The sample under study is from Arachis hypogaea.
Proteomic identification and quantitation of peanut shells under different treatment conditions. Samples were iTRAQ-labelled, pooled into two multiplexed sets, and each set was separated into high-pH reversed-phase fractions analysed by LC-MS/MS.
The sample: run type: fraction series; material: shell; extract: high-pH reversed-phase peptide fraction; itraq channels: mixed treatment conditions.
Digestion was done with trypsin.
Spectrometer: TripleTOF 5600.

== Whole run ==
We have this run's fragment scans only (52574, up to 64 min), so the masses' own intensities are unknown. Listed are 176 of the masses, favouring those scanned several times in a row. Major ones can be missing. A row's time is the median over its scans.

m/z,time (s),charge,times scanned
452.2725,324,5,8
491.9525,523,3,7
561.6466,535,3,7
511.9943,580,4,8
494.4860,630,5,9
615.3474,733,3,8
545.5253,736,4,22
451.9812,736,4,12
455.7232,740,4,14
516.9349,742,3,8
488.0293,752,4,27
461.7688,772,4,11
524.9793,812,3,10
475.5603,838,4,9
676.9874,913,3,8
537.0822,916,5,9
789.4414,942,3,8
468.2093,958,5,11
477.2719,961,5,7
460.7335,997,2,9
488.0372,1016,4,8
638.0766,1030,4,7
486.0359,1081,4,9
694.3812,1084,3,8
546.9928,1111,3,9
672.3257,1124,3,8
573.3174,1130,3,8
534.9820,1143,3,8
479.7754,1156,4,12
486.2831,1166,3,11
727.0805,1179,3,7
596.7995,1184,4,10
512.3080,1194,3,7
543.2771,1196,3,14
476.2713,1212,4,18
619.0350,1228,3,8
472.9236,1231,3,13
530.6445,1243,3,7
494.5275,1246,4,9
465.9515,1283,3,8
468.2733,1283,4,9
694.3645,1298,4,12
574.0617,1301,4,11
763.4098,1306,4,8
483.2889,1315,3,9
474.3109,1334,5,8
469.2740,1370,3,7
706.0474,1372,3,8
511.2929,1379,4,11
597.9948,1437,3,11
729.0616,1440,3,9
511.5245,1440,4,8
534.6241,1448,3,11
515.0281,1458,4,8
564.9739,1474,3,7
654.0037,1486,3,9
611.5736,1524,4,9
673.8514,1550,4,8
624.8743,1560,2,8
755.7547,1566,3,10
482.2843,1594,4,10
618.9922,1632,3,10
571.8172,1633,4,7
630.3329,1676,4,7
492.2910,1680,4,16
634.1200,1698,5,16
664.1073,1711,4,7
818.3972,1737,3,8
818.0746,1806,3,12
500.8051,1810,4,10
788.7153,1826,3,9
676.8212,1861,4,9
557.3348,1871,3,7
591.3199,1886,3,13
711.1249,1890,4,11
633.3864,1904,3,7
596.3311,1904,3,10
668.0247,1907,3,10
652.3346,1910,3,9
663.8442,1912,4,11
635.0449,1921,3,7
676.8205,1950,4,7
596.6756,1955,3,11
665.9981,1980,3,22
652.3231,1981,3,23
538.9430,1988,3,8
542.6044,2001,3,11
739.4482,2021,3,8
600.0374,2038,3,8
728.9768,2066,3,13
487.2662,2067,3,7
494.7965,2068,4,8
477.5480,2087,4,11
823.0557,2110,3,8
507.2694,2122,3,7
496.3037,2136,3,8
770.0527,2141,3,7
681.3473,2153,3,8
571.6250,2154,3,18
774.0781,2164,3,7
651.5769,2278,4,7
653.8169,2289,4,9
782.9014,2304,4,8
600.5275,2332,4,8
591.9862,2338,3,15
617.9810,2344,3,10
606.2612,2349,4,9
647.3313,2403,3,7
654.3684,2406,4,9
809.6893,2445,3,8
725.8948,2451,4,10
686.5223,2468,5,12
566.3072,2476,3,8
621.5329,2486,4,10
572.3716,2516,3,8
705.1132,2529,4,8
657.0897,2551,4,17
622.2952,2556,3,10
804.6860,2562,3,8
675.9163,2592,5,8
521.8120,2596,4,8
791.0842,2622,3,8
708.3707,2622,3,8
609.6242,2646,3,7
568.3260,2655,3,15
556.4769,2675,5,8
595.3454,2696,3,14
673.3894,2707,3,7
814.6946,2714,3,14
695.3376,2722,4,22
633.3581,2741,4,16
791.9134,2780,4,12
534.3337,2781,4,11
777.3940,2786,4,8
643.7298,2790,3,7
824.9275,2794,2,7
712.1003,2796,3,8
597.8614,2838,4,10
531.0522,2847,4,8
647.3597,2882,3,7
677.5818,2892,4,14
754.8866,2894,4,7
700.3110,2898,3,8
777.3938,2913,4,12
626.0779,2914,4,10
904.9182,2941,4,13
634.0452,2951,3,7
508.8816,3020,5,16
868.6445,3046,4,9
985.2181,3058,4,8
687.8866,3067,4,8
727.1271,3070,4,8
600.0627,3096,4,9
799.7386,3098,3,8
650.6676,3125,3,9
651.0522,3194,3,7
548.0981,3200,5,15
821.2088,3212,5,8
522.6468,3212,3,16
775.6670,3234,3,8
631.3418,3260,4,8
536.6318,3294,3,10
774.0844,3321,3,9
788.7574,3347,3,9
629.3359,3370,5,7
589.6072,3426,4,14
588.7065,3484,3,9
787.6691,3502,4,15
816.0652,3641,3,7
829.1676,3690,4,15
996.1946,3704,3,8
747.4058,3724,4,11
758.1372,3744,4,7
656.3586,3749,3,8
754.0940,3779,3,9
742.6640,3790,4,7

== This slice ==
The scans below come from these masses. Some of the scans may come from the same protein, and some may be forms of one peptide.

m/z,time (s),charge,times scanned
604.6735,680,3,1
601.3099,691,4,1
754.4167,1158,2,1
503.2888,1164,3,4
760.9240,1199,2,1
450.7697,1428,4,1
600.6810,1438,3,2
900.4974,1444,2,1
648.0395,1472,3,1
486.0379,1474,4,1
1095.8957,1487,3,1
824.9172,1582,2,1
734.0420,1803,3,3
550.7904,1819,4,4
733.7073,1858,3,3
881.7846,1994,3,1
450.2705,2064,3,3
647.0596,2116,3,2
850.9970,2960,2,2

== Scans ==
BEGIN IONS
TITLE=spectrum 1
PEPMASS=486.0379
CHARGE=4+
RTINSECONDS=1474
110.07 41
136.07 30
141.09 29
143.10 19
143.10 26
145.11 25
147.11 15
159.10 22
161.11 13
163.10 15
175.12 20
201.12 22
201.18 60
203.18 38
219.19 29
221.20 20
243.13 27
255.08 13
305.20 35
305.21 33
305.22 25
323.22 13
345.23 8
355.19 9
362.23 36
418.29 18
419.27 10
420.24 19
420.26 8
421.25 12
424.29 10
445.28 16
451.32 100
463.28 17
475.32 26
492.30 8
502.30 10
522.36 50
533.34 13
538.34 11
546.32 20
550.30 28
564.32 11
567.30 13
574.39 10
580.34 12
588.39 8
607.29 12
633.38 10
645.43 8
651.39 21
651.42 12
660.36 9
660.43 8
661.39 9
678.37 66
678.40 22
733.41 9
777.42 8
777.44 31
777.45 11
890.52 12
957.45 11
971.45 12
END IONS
Annotated peaks: {"451.32": "y(1)", "522.36": "y(2)", "651.39": "y(3)", "362.23": "b(1)", "463.28": "b(2)", "678.37": "b(4)", "777.44": "b(5)", "890.52": "b(6)", "633.38": "y(3)-H2O", "445.28": "b(2)-H2O", "546.32": "b(3)-H2O", "660.36": "b(4)-H2O", "305.21": "cleaved tag"}
ID: (+304.21)-GTTNVLEASLEAK(+304.21)
P(correct): 99%
Not ruled out: none close
Source protein: Cinnamoyl-CoA reductase (DS421_19g636730, A0A6B9V3N5)

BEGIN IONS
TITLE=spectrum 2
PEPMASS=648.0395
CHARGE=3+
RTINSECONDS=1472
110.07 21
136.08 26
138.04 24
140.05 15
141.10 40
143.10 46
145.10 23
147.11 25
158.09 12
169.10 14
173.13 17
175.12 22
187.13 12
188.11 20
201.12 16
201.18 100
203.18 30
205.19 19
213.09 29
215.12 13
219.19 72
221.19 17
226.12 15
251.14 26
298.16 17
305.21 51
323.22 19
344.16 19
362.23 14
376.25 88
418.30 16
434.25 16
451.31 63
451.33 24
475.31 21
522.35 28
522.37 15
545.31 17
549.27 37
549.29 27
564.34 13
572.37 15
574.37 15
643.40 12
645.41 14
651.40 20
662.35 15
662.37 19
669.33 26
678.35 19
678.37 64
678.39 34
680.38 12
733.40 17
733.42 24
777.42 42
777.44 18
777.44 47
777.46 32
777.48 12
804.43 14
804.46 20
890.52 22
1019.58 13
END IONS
Annotated peaks: {"451.31": "y(1)", "522.35": "y(2)", "651.40": "y(3)", "362.23": "b(1)", "564.34": "b(3)", "678.37": "b(4)", "777.44": "b(5)", "890.52": "b(6)", "1019.58": "b(7)", "680.38": "y(10)-H2O(2+)"}
ID: (+304.21)-GTTNVLEASLEAK(+304.21) via the M+1 peak
P(correct): 99%
Not ruled out: none close
Source protein: Cinnamoyl-CoA reductase (DS421_19g636730, A0A6B9V3N5)

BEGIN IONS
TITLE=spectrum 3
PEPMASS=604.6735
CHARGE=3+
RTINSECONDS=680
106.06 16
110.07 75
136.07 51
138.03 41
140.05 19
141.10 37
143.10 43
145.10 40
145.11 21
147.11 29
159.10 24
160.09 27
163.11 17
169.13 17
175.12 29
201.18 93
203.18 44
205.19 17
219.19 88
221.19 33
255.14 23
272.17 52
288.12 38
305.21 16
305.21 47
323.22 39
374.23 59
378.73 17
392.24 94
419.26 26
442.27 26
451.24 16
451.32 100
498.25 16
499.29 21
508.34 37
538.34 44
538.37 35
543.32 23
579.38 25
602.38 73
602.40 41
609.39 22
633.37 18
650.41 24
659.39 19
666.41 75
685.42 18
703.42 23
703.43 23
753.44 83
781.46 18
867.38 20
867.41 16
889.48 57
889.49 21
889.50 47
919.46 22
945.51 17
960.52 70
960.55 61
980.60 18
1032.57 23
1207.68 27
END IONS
Annotated peaks: {"451.32": "y(1)", "538.34": "y(2)", "609.39": "y(3)", "666.41": "y(4)", "753.44": "y(5)", "392.24": "b(1)", "602.38": "b(3)", "703.43": "b(4)", "889.49": "b(6)", "960.52": "b(7)", "685.42": "b(4)-H2O", "288.12": "int. TAD"}
ID: (+304.21)-SPITADAVSGASK(+304.21)
P(correct): 99%
Not ruled out: none close
Source protein: Peptidase S9 prolyl oligopeptidase catalytic domain-containing protein (Ahy_A01g004743, A0A445EWY5)

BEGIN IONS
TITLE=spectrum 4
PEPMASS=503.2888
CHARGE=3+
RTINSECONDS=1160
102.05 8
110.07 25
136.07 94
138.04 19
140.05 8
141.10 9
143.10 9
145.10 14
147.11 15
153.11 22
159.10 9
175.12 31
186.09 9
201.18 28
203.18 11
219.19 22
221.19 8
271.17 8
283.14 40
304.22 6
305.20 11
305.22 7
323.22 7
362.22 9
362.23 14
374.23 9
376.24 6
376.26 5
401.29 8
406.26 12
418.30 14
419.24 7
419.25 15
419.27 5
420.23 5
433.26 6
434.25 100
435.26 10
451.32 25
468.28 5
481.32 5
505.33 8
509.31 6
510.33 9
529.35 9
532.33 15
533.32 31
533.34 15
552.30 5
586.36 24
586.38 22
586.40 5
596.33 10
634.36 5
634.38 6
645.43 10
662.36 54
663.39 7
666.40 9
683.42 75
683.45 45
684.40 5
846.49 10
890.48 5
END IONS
Annotated peaks: {"175.12": "y(1)", "401.29": "y(3)", "529.35": "y(4)", "586.38": "y(5)", "683.42": "y(6)", "846.49": "y(7)", "434.25": "b(1)", "533.32": "b(2)", "662.36": "b(3)", "666.40": "y(6)-NH3", "406.26": "a(1)", "505.33": "a(2)", "634.38": "a(3)", "186.09": "int. GQ", "283.14": "int. PGQ", "509.31": "int. PGQIL", "102.05": "imm(E)", "136.07": "imm(Y)"}
ID: (+304.21)-EVEYPGQILR
P(correct): 99%
Not ruled out: none close
Source protein: 23 kDa subunit of oxygen evolving system of photosystem II (Ahy_A07g031437, A0A445C3W2)

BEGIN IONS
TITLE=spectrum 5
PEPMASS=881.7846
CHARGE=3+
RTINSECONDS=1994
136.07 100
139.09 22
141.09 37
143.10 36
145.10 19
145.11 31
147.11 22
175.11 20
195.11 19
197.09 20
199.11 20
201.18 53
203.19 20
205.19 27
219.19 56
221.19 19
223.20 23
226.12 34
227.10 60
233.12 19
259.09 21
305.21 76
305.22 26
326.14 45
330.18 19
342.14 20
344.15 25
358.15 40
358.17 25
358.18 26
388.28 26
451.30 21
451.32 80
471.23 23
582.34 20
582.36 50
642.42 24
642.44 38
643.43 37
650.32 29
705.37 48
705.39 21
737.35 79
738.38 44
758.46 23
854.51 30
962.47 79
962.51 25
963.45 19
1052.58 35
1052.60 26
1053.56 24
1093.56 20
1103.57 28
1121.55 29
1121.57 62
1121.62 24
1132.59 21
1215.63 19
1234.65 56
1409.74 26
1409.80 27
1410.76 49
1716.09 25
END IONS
Annotated peaks: {"451.32": "y(1)", "582.36": "y(2)", "1052.58": "y(6)", "1215.63": "y(7)", "1409.74": "y(9)", "705.37": "y(9)(2+)", "344.15": "b(3)", "1121.57": "b(7)", "1234.65": "b(8)", "197.09": "b(2)-H2O", "326.14": "b(3)-H2O", "1103.57": "b(7)-H2O", "1410.76": "b(10)-H2O", "471.23": "int. PEMI", "136.07": "imm(Y)"}
ID: (+42.01)-ATEEDTK(+304.21)LPPYPEMIMK(+304.21)
P(correct): 90%
Not ruled out: none close
Source protein: H15 domain-containing protein (Ahy_B03g062982, A0A444ZW37)

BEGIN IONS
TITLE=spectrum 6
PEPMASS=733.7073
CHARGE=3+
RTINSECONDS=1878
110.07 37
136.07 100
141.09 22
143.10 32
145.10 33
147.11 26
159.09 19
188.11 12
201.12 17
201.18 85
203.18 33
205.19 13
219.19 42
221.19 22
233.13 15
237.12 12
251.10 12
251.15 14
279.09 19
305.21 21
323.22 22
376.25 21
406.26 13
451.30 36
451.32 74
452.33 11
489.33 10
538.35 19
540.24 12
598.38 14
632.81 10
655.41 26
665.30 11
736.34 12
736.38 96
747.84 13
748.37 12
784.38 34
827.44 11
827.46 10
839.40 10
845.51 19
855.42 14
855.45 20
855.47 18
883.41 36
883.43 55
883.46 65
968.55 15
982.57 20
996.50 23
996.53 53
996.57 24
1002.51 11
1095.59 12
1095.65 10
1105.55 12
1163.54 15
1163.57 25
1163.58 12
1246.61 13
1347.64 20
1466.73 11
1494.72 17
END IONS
Annotated peaks: {"451.32": "y(1)", "598.38": "y(2)", "655.41": "y(3)", "827.46": "y(5)", "406.26": "b(1)", "736.38": "b(4)", "883.43": "b(5)", "996.53": "b(6)", "1095.59": "b(7)", "855.45": "a(5)", "136.07": "imm(Y)", "305.21": "cleaved tag"}
ID: (+304.21)-TNTDFLVYNGDGFK(+304.21)
P(correct): 99%
Not ruled out: none close
Source protein: 23 kDa subunit of oxygen evolving system of photosystem II (Ahy_A07g031437, A0A445C3W2)

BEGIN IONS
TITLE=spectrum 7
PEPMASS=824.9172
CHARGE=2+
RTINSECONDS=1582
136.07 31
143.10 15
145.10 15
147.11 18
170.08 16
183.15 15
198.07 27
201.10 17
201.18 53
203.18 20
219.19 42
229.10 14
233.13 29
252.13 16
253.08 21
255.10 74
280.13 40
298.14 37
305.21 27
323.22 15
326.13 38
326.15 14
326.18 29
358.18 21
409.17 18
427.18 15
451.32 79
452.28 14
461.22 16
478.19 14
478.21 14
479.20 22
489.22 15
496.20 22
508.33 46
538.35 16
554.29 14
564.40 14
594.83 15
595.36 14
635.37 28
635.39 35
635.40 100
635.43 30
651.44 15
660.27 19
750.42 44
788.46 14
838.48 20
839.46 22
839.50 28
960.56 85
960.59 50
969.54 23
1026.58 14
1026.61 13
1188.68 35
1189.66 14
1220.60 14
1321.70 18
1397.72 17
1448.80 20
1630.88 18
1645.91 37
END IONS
Annotated peaks: {"451.32": "y(1)", "538.35": "y(2)", "635.40": "y(3)", "750.42": "y(4)", "960.56": "y(6)", "1188.68": "y(8)", "594.83": "y(8)(2+)", "1448.80": "y(10)", "298.14": "b(3)", "280.13": "b(3)-H2O", "136.07": "imm(Y)", "305.21": "cleaved tag"}
ID: (+42.01)-GTPYPMPIDPSK(+304.21)
P(correct): 99%
Not ruled out: none close
Source protein: Uncharacterized protein (Ahy_B03g062348, A0A444ZTV1)

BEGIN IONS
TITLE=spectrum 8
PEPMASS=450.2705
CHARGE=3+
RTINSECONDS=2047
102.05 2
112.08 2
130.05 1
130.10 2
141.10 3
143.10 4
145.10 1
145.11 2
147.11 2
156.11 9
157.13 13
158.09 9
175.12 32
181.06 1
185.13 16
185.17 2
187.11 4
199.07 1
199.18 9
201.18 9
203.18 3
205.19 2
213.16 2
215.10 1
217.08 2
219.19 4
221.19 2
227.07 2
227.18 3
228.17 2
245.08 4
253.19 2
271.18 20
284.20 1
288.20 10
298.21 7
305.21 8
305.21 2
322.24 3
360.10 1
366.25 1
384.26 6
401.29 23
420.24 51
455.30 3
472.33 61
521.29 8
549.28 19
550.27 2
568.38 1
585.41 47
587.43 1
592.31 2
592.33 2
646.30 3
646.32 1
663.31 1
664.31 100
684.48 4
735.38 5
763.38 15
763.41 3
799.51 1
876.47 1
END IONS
Annotated peaks: {"175.12": "y(1)", "288.20": "y(2)", "401.29": "y(3)", "799.51": "y(6)", "420.24": "b(1)", "549.28": "b(2)", "158.09": "y(1)-NH3", "271.18": "y(2)-NH3", "384.26": "y(3)-NH3", "521.29": "a(2)", "102.05": "imm(E)", "305.21": "cleaved tag"}
ID: (+304.21)-DEEIRLLR via the M+1 peak
P(correct): 98%
Not ruled out: none close
Source protein: NAB domain-containing protein (Ahy_Scaffold1g107500, A0A444WVW8)

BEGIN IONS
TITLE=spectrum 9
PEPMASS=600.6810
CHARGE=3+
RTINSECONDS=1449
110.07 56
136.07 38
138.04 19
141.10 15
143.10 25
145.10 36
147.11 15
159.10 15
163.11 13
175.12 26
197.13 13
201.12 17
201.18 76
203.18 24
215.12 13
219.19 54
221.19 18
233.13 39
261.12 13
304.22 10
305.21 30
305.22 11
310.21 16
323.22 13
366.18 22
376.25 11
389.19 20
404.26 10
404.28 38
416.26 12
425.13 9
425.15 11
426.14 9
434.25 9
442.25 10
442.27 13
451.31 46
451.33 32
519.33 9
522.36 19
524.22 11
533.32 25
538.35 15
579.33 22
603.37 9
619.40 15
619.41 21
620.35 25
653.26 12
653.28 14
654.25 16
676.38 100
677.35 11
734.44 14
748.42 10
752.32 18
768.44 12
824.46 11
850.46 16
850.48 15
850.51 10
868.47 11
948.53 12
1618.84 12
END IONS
Annotated peaks: {"451.31": "y(1)", "522.36": "y(2)", "619.41": "y(3)", "310.21": "y(3)(2+)", "734.44": "y(4)", "404.28": "b(1)", "533.32": "b(2)", "620.35": "b(3)", "868.47": "b(5)", "850.46": "b(5)-H2O"}
ID: (+304.21)-VESFTVVDPAK(+304.21)
P(correct): 99%
Not ruled out: none close
Source protein: Dolichyl-diphosphooligosaccharide--protein glycosyltransferase subunit 1 (Ahy_A09g041478, A0A445BCW2)

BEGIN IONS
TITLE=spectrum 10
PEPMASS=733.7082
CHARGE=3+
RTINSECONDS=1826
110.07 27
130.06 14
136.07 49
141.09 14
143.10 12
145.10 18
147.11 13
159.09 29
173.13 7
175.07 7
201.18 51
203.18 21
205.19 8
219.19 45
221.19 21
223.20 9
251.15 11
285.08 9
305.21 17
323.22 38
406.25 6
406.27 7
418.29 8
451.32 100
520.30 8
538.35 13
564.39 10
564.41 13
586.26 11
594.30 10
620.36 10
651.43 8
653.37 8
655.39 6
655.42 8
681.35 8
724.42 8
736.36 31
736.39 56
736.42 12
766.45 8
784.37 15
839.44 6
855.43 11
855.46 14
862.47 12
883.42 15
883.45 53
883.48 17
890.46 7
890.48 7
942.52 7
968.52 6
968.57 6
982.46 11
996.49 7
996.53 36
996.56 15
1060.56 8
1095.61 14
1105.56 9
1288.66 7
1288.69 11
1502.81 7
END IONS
Same precursor as scan 6. The peaks in common include scan 6's b(1), b(4), b(5), b(6), b(7), y(1) and y(3).
Annotated peaks: {"451.32": "y(1)", "655.42": "y(3)", "406.27": "b(1)", "520.30": "b(2)", "736.39": "b(4)", "883.45": "b(5)", "996.53": "b(6)", "1095.61": "b(7)", "855.46": "a(5)", "136.07": "imm(Y)"}
ID: (+304.21)-TNTDFLVYNGDGFK(+304.21)
P(correct): 99%
Not ruled out: none close
Source protein: 23 kDa subunit of oxygen evolving system of photosystem II (Ahy_A07g031437, A0A445C3W2)

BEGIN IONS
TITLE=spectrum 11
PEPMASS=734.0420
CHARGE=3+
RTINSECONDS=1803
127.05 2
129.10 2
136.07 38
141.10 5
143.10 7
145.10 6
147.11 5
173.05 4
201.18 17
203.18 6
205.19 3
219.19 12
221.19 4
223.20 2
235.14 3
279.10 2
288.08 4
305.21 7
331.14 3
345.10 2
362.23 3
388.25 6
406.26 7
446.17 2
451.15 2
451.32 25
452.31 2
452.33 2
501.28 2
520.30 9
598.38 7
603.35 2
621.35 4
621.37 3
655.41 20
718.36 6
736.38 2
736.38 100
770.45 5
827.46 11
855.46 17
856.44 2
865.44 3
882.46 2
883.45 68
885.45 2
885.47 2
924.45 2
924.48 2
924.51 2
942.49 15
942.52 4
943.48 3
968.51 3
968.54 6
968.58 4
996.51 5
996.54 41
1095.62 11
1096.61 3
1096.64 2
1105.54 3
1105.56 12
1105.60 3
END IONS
Compared with scan 10, this peptide measures about 1.00 Da heavier. The peaks in common include that scan's b(1), b(2), b(4), b(5), b(6), b(7), y(1) and y(3).
Annotated peaks: {"451.32": "y(1)", "598.38": "y(2)", "655.41": "y(3)", "770.45": "y(4)", "827.46": "y(5)", "942.49": "y(6)", "1105.54": "y(7)", "406.26": "b(1)", "520.30": "b(2)", "621.35": "b(3)", "736.38": "b(4)", "883.45": "b(5)", "996.54": "b(6)", "1095.62": "b(7)", "924.48": "y(6)-H2O", "718.36": "b(4)-H2O", "865.44": "b(5)-H2O", "855.46": "a(5)", "968.54": "a(6)", "173.05": "int. N(+0.98)G", "279.10": "int. YN(+0.98)", "288.08": "int. N(+0.98)GD", "345.10": "int. N(+0.98)GDG", "451.15": "int. YN(+0.98)GD", "136.07": "imm(Y)", "305.21": "cleaved tag"}
ID: (+304.21)-TNTDFLVYN(+0.98)GDGFK(+304.21)
P(correct): 99%
Not ruled out: none close
Source protein: 23 kDa subunit of oxygen evolving system of photosystem II (Ahy_A07g031437, A0A445C3W2)

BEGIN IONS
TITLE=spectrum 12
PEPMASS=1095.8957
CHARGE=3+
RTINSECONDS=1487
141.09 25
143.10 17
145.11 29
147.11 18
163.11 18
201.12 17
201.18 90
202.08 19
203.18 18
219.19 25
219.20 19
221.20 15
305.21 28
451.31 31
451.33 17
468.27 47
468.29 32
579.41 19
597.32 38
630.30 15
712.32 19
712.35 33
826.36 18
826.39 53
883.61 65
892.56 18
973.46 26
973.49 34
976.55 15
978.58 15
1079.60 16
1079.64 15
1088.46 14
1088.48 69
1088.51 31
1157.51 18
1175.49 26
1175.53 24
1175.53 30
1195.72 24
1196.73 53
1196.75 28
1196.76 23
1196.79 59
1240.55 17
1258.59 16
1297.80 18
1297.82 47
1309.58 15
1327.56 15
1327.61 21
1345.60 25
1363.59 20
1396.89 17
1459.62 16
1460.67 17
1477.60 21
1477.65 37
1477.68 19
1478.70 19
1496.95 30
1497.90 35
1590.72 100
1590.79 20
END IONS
Annotated peaks: {"451.31": "y(1)", "883.61": "y(2)", "1196.75": "y(5)", "1297.80": "y(6)", "1497.90": "y(8)", "468.27": "b(1)", "597.32": "b(2)", "712.35": "b(3)", "826.39": "b(4)", "973.46": "b(5)", "1088.48": "b(6)", "1175.53": "b(7)", "1363.59": "b(9)", "1477.65": "b(10)", "1590.72": "b(11)", "1157.51": "b(7)-H2O", "1345.60": "b(9)-H2O", "1459.62": "b(10)-H2O", "305.21": "cleaved tag"}
ID: (+304.21)-YEDNFDSTSNLVVTVTPTDK(+304.21)K(+304.21)
P(correct): 99%
Not ruled out: none close
Source protein: 23 kDa subunit of oxygen evolving system of photosystem II (Ahy_A07g031437, A0A445C3W2)

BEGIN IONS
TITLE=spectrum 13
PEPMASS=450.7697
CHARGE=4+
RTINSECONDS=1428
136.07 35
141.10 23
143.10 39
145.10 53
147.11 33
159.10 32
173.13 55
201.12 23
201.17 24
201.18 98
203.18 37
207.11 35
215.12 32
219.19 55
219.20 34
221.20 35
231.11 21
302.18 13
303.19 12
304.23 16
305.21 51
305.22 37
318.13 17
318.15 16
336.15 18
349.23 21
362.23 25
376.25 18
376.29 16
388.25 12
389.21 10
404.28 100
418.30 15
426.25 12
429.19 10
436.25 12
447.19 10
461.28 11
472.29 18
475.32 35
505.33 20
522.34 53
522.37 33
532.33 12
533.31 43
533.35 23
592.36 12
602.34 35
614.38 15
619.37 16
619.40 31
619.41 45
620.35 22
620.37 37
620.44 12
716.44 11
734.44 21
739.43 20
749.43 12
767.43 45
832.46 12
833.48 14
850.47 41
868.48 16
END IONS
Same neutral mass as scan 9, at another charge and at about the same time. Recurring here: that scan's b(1), b(2), b(3), b(5), y(2), y(3) and y(4).
Annotated peaks: {"522.34": "y(2)", "619.41": "y(3)", "734.44": "y(4)", "404.28": "b(1)", "533.31": "b(2)", "620.35": "b(3)", "767.43": "b(4)", "868.48": "b(5)", "602.34": "b(3)-H2O", "850.47": "b(5)-H2O", "376.29": "a(1)", "505.33": "a(2)", "592.36": "a(3)", "739.43": "a(4)", "305.22": "cleaved tag"}
ID: (+304.21)-VESFTVVDPAK(+304.21)
P(correct): 99%
Not ruled out: none close
Source protein: Dolichyl-diphosphooligosaccharide--protein glycosyltransferase subunit 1 (Ahy_A09g041478, A0A445BCW2)

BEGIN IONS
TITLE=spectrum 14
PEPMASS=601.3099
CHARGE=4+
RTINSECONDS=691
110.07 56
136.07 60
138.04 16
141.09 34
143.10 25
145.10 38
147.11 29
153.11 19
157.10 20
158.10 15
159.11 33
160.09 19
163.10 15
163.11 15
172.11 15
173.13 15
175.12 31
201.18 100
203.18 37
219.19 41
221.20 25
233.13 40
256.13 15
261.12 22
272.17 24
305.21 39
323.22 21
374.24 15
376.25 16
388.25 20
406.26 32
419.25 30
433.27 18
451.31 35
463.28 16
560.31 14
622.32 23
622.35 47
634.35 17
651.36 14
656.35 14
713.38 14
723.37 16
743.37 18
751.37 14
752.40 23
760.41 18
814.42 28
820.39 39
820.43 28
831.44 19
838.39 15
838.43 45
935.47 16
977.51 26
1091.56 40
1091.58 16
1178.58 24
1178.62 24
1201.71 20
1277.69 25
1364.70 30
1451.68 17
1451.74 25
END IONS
Annotated peaks: {"175.12": "y(1)", "272.17": "y(2)", "760.41": "y(7)", "831.44": "y(8)", "1091.56": "y(10)", "1178.58": "y(11)", "1364.70": "y(13)", "1451.74": "y(14)", "406.26": "b(1)", "622.35": "b(3)", "751.37": "b(4)", "838.43": "b(5)", "656.35": "y(6)-NH3", "743.37": "y(7)-NH3", "814.42": "y(8)-NH3", "820.39": "b(5)-H2O", "136.07": "imm(Y)"}
ID: (+304.21)-TTDESLSSVSPYASSTGRPR
P(correct): 99%
Not ruled out: none close
Source protein: H15 domain-containing protein (Ahy_B03g062982, A0A444ZW37)

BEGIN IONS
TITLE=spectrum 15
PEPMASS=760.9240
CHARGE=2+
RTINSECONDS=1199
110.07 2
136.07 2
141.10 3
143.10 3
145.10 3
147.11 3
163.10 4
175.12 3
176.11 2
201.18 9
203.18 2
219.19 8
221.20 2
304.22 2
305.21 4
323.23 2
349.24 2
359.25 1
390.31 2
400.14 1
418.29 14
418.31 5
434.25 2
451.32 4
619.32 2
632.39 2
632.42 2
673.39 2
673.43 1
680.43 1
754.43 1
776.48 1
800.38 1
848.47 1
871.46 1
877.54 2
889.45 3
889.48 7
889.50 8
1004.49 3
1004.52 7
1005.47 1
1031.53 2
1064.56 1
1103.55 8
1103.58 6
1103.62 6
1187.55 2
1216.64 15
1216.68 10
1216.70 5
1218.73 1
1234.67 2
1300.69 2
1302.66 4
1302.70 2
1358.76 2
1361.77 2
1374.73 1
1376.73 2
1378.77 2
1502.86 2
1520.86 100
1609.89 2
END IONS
Annotated peaks: {"359.25": "y(3)", "889.48": "y(8)", "1004.49": "y(9)", "1103.55": "y(10)", "418.29": "b(1)", "632.39": "b(3)", "848.47": "b(5)", "871.46": "y(8)-H2O", "1031.53": "b(7)-H2O", "1216.64": "b(9)-NH3", "390.31": "a(1)", "1520.86": "prec"}
ID: (+304.21)-LVDSENSLAIR
P(correct): 98%
Not ruled out: none close
Source protein: Protein TPLATE (Ahy_B06g084846, A0A444YSY4)

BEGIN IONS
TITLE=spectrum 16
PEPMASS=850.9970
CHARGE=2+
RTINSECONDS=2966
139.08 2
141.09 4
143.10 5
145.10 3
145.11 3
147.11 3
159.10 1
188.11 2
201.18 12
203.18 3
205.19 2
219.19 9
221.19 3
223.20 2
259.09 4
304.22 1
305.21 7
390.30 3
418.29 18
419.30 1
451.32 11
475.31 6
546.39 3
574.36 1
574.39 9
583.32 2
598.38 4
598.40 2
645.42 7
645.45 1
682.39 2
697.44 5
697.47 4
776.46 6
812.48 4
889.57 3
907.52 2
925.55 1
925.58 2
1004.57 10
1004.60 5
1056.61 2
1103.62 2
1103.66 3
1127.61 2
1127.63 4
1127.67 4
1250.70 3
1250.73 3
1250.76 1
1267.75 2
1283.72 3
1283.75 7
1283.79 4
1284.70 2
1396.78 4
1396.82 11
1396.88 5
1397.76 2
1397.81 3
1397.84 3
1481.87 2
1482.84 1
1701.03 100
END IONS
Annotated peaks: {"451.32": "y(1)", "598.38": "y(2)", "697.44": "y(3)", "812.48": "y(4)", "925.55": "y(5)", "1056.61": "y(6)", "1127.63": "y(7)", "1283.72": "y(9)", "418.29": "b(1)", "475.31": "b(2)", "574.39": "b(3)", "645.42": "b(4)", "776.46": "b(5)", "1004.57": "b(7)", "1103.66": "b(8)", "1250.70": "b(9)", "390.30": "a(1)", "546.39": "a(3)", "305.21": "cleaved tag"}
ID: (+304.21)-IGVAMLDVFK(+304.21)
P(correct): 99%
Not ruled out: none close
Source protein: Succinate--CoA ligase [ADP-forming] subunit alpha, mitochondrial (Ahy_B05g074385, A0A444YYS4)

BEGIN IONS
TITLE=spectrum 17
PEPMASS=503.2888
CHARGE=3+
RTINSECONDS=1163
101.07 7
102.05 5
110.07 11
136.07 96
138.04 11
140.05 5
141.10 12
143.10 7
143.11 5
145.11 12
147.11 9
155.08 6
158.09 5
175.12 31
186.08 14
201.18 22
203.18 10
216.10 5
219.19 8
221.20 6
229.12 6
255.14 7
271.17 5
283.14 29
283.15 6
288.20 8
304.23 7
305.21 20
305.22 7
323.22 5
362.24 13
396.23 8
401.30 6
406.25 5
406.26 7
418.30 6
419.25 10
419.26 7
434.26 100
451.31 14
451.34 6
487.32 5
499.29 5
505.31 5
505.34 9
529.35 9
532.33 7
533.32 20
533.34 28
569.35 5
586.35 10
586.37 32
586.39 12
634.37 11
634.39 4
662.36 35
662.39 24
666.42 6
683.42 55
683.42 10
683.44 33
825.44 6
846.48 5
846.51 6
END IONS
The same precursor as scan 4 and at about the same time. The peaks in common include scan 4's b(1), b(2), b(3), y(1), y(4), y(5), y(6) and y(7).
Annotated peaks: {"175.12": "y(1)", "288.20": "y(2)", "529.35": "y(4)", "586.37": "y(5)", "683.42": "y(6)", "846.48": "y(7)", "434.26": "b(1)", "533.32": "b(2)", "662.36": "b(3)", "825.44": "b(4)", "158.09": "y(1)-NH3", "569.35": "y(5)-NH3", "406.26": "a(1)", "505.34": "a(2)", "634.37": "a(3)", "155.08": "int. PG", "283.14": "int. PGQ", "396.23": "int. PGQI", "101.07": "imm(Q)", "136.07": "imm(Y)"}
ID: (+304.21)-EVEYPGQILR
P(correct): 99%
Not ruled out: none close
Source protein: 23 kDa subunit of oxygen evolving system of photosystem II (Ahy_A07g031437, A0A445C3W2)

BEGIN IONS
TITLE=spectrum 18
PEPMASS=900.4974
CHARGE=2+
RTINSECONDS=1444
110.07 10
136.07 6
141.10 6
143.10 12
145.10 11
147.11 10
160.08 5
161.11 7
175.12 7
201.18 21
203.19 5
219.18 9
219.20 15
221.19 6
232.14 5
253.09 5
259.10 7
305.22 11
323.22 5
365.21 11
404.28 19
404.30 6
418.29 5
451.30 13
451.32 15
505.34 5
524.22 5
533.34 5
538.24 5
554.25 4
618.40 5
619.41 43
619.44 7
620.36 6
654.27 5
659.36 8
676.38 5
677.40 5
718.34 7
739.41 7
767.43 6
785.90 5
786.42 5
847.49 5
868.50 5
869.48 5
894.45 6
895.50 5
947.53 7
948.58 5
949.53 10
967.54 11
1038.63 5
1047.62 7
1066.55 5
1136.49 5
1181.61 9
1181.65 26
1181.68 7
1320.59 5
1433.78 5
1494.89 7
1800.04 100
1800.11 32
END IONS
Same neutral mass as scan 9, in a different charge state and at about the same time. Shared peaks include scan 9's b(1), b(3), y(1) and y(3).
Annotated peaks: {"451.32": "y(1)", "619.41": "y(3)", "404.28": "b(1)", "620.36": "b(3)", "767.43": "b(4)", "967.54": "b(6)", "1181.65": "b(8)", "949.53": "b(6)-H2O", "1800.04": "prec", "305.22": "cleaved tag"}
ID: (+304.21)-VESFTVVDPAK(+304.21)
P(correct): 99%
Not ruled out: none close
Source protein: Dolichyl-diphosphooligosaccharide--protein glycosyltransferase subunit 1 (Ahy_A09g041478, A0A445BCW2)

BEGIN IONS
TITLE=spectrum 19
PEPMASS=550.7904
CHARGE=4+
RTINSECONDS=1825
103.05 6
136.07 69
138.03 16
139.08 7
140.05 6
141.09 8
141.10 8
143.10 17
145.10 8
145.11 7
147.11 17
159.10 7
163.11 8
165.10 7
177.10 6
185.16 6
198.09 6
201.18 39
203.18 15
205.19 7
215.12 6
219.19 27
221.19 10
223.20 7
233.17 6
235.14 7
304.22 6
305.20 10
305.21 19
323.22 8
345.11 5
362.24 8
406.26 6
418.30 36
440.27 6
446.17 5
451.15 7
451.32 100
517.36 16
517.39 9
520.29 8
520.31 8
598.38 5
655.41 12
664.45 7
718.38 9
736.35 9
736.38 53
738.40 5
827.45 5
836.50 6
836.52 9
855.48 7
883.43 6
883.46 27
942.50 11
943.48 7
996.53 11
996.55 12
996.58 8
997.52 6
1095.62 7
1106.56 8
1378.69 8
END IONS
Same neutral mass as scan 11, at another charge and at about the same time. The peaks in common include that scan's b(5), b(6), b(7), y(1), y(2), y(3), y(5) and y(6).
Annotated peaks: {"451.32": "y(1)", "598.38": "y(2)", "655.41": "y(3)", "827.45": "y(5)", "942.50": "y(6)", "406.26": "b(1)", "520.31": "b(2)", "736.38": "b(4)", "883.46": "b(5)", "996.53": "b(6)", "1095.62": "b(7)", "718.38": "b(4)-H2O", "451.15": "int. YN(+0.98)GD", "136.07": "imm(Y)"}
ID: (+304.21)-TNTDFLVYN(+0.98)GDGFK(+304.21)
P(correct): 55%
Not ruled out: (+304.21)-TNTDFLVYNGDGFK(+304.21) via the M+1 peak (35%)
The 1 Da shift has two readings: isotope or deamidation.
Source protein: 23 kDa subunit of oxygen evolving system of photosystem II (Ahy_A07g031437, A0A445C3W2)

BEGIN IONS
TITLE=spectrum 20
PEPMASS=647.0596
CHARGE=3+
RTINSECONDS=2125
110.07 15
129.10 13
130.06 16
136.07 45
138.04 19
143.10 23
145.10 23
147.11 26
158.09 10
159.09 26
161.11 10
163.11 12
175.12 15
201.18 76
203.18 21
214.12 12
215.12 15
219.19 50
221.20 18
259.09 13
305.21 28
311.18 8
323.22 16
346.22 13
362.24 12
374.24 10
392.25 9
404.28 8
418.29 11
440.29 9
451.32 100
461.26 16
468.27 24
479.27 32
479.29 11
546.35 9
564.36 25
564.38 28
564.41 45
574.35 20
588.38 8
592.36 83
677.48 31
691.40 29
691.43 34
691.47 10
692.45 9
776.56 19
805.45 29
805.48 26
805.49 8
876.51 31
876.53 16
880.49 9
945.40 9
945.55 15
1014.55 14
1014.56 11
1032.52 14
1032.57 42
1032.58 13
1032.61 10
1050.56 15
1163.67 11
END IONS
Annotated peaks: {"451.32": "y(1)", "564.41": "y(2)", "677.48": "y(3)", "776.56": "y(4)", "392.25": "b(1)", "479.27": "b(2)", "592.36": "b(3)", "691.43": "b(4)", "805.48": "b(5)", "876.51": "b(6)", "1050.56": "b(8)", "1163.67": "b(9)", "461.26": "b(2)-H2O", "574.35": "b(3)-H2O", "945.55": "b(7)-H2O", "1032.57": "b(8)-H2O", "564.36": "a(3)"}
ID: (+304.21)-SSIVNASSLVLLK(+304.21)
P(correct): 99%
Not ruled out: none close
Source protein: Cinnamoyl-CoA reductase (DS421_19g636730, A0A6B9V3N5)

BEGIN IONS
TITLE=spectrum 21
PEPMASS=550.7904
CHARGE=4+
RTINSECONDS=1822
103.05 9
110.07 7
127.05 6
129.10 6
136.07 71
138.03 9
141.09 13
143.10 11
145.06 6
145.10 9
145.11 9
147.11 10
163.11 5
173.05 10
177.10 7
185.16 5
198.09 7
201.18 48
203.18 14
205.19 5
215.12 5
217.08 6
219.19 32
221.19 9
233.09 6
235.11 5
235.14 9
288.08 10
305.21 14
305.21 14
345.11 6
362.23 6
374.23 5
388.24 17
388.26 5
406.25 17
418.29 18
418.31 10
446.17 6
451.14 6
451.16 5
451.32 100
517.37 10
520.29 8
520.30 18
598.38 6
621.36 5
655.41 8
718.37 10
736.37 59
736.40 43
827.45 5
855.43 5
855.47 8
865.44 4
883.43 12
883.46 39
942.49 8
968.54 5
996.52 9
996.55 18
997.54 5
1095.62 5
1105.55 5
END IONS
The same neutral mass as scan 11, at another charge and at about the same time. Recurring here: that scan's b(6), b(7), y(1), y(2), y(3), y(5), y(6) and y(7).
Annotated peaks: {"451.32": "y(1)", "598.38": "y(2)", "655.41": "y(3)", "827.45": "y(5)", "942.49": "y(6)", "1105.55": "y(7)", "406.25": "b(1)", "520.30": "b(2)", "621.36": "b(3)", "736.37": "b(4)", "883.46": "b(5)", "996.52": "b(6)", "1095.62": "b(7)", "718.37": "b(4)-H2O", "865.44": "b(5)-H2O", "968.54": "a(6)", "288.08": "int. N(+0.98)GD", "345.11": "int. N(+0.98)GDG", "451.14": "int. YN(+0.98)GD", "136.07": "imm(Y)", "305.21": "cleaved tag"}
ID: (+304.21)-TNTDFLVYN(+0.98)GDGFK(+304.21)
P(correct): 65%
Not ruled out: (+304.21)-TNTDFLVYNGDGFK(+304.21) via the M+1 peak (20%)
The 1 Da shift has two readings: isotope or deamidation.
Source protein: 23 kDa subunit of oxygen evolving system of photosystem II (Ahy_A07g031437, A0A445C3W2)

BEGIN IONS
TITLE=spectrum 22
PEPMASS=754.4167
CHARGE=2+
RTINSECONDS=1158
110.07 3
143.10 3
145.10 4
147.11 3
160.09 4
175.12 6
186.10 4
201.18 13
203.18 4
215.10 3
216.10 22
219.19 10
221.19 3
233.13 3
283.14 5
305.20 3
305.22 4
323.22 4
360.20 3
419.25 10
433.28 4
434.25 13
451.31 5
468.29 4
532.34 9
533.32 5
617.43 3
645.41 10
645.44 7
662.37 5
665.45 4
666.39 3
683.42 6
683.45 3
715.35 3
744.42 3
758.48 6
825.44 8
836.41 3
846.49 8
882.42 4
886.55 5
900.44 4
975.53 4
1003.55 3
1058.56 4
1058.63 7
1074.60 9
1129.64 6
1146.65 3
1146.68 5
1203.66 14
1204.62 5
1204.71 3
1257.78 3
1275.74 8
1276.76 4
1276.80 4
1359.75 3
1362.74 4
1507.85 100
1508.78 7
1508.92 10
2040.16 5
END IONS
Same neutral mass as scan 4, at another charge and at about the same time. The peaks in common include that scan's b(1), b(2), b(3), y(1), y(6) and y(7).
Annotated peaks: {"175.12": "y(1)", "683.42": "y(6)", "846.49": "y(7)", "975.53": "y(8)", "1074.60": "y(9)", "434.25": "b(1)", "533.32": "b(2)", "662.37": "b(3)", "825.44": "b(4)", "666.39": "y(6)-NH3", "1507.85": "prec", "305.22": "cleaved tag"}
ID: (+304.21)-EVEYPGQILR
P(correct): 90%
Not ruled out: none close
Source protein: 23 kDa subunit of oxygen evolving system of photosystem II (Ahy_A07g031437, A0A445C3W2)

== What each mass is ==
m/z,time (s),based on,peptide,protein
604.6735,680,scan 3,(+304.21)-SPITADAVSGASK(+304.21),Peptidase S9 prolyl oligopeptidase catalytic domain-containing protein (A0A445EWY5)
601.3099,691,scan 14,(+304.21)-TTDESLSSVSPYASSTGRPR,H15 domain-containing protein (A0A444ZW37)
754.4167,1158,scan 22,(+304.21)-EVEYPGQILR,23 kDa subunit of oxygen evolving system of photosystem II (A0A445C3W2)
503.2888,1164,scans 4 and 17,(+304.21)-EVEYPGQILR,23 kDa subunit of oxygen evolving system of photosystem II (A0A445C3W2)
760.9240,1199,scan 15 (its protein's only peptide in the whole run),(+304.21)-LVDSENSLAIR,Protein TPLATE (A0A444YSY4) (rests on one peptide)
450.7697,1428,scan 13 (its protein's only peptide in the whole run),(+304.21)-VESFTVVDPAK(+304.21),Dolichyl-diphosphooligosaccharide--protein glycosyltransferase subunit 1 (A0A445BCW2) (rests on one peptide)
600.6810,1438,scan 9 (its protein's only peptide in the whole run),(+304.21)-VESFTVVDPAK(+304.21),Dolichyl-diphosphooligosaccharide--protein glycosyltransferase subunit 1 (A0A445BCW2) (rests on one peptide)
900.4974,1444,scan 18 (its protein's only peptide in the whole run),(+304.21)-VESFTVVDPAK(+304.21),Dolichyl-diphosphooligosaccharide--protein glycosyltransferase subunit 1 (A0A445BCW2) (rests on one peptide)
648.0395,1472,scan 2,(+304.21)-GTTNVLEASLEAK(+304.21) via the M+1 peak,Cinnamoyl-CoA reductase (A0A6B9V3N5)
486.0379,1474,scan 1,(+304.21)-GTTNVLEASLEAK(+304.21),Cinnamoyl-CoA reductase (A0A6B9V3N5)
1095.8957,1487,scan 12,(+304.21)-YEDNFDSTSNLVVTVTPTDK(+304.21)K(+304.21),23 kDa subunit of oxygen evolving system of photosystem II (A0A445C3W2)
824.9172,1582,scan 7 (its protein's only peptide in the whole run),(+42.01)-GTPYPMPIDPSK(+304.21),Uncharacterized protein (A0A444ZTV1) (rests on one peptide)
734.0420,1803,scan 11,(+304.21)-TNTDFLVYN(+0.98)GDGFK(+304.21),23 kDa subunit of oxygen evolving system of photosystem II (A0A445C3W2)
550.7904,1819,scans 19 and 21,(+304.21)-TNTDFLVYN(+0.98)GDGFK(+304.21) (uncertain),23 kDa subunit of oxygen evolving system of photosystem II (A0A445C3W2)
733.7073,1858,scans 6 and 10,(+304.21)-TNTDFLVYNGDGFK(+304.21),23 kDa subunit of oxygen evolving system of photosystem II (A0A445C3W2)
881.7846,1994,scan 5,(+42.01)-ATEEDTK(+304.21)LPPYPEMIMK(+304.21),H15 domain-containing protein (A0A444ZW37)
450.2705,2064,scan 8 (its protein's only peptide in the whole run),(+304.21)-DEEIRLLR via the M+1 peak,NAB domain-containing protein (A0A444WVW8) (rests on one peptide)
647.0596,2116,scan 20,(+304.21)-SSIVNASSLVLLK(+304.21),Cinnamoyl-CoA reductase (A0A6B9V3N5)
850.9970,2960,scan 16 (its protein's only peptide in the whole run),(+304.21)-IGVAMLDVFK(+304.21),"Succinate--CoA ligase [ADP-forming] subunit alpha, mitochondrial (A0A444YYS4) (rests on one peptide)"

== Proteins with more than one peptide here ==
- Scans 1, 2 and 20: 2 peptides of Cinnamoyl-CoA reductase (DS421_19g636730, A0A6B9V3N5). These scans cover residues 110-122 and 202-214 of its 326 residues.
- Scans 4, 6, 10, 11, 12, 17, 19, 21 and 22: 3 peptides of 23 kDa subunit of oxygen evolving system of photosystem II (Ahy_A07g031437, A0A445C3W2). These scans cover residues 87-100 and 112-142 of its 259 residues.
- Scans 5 and 14: 2 peptides of H15 domain-containing protein (Ahy_B03g062982, A0A444ZW37). These scans cover residues 2-18 and 138-157 of its 173 residues.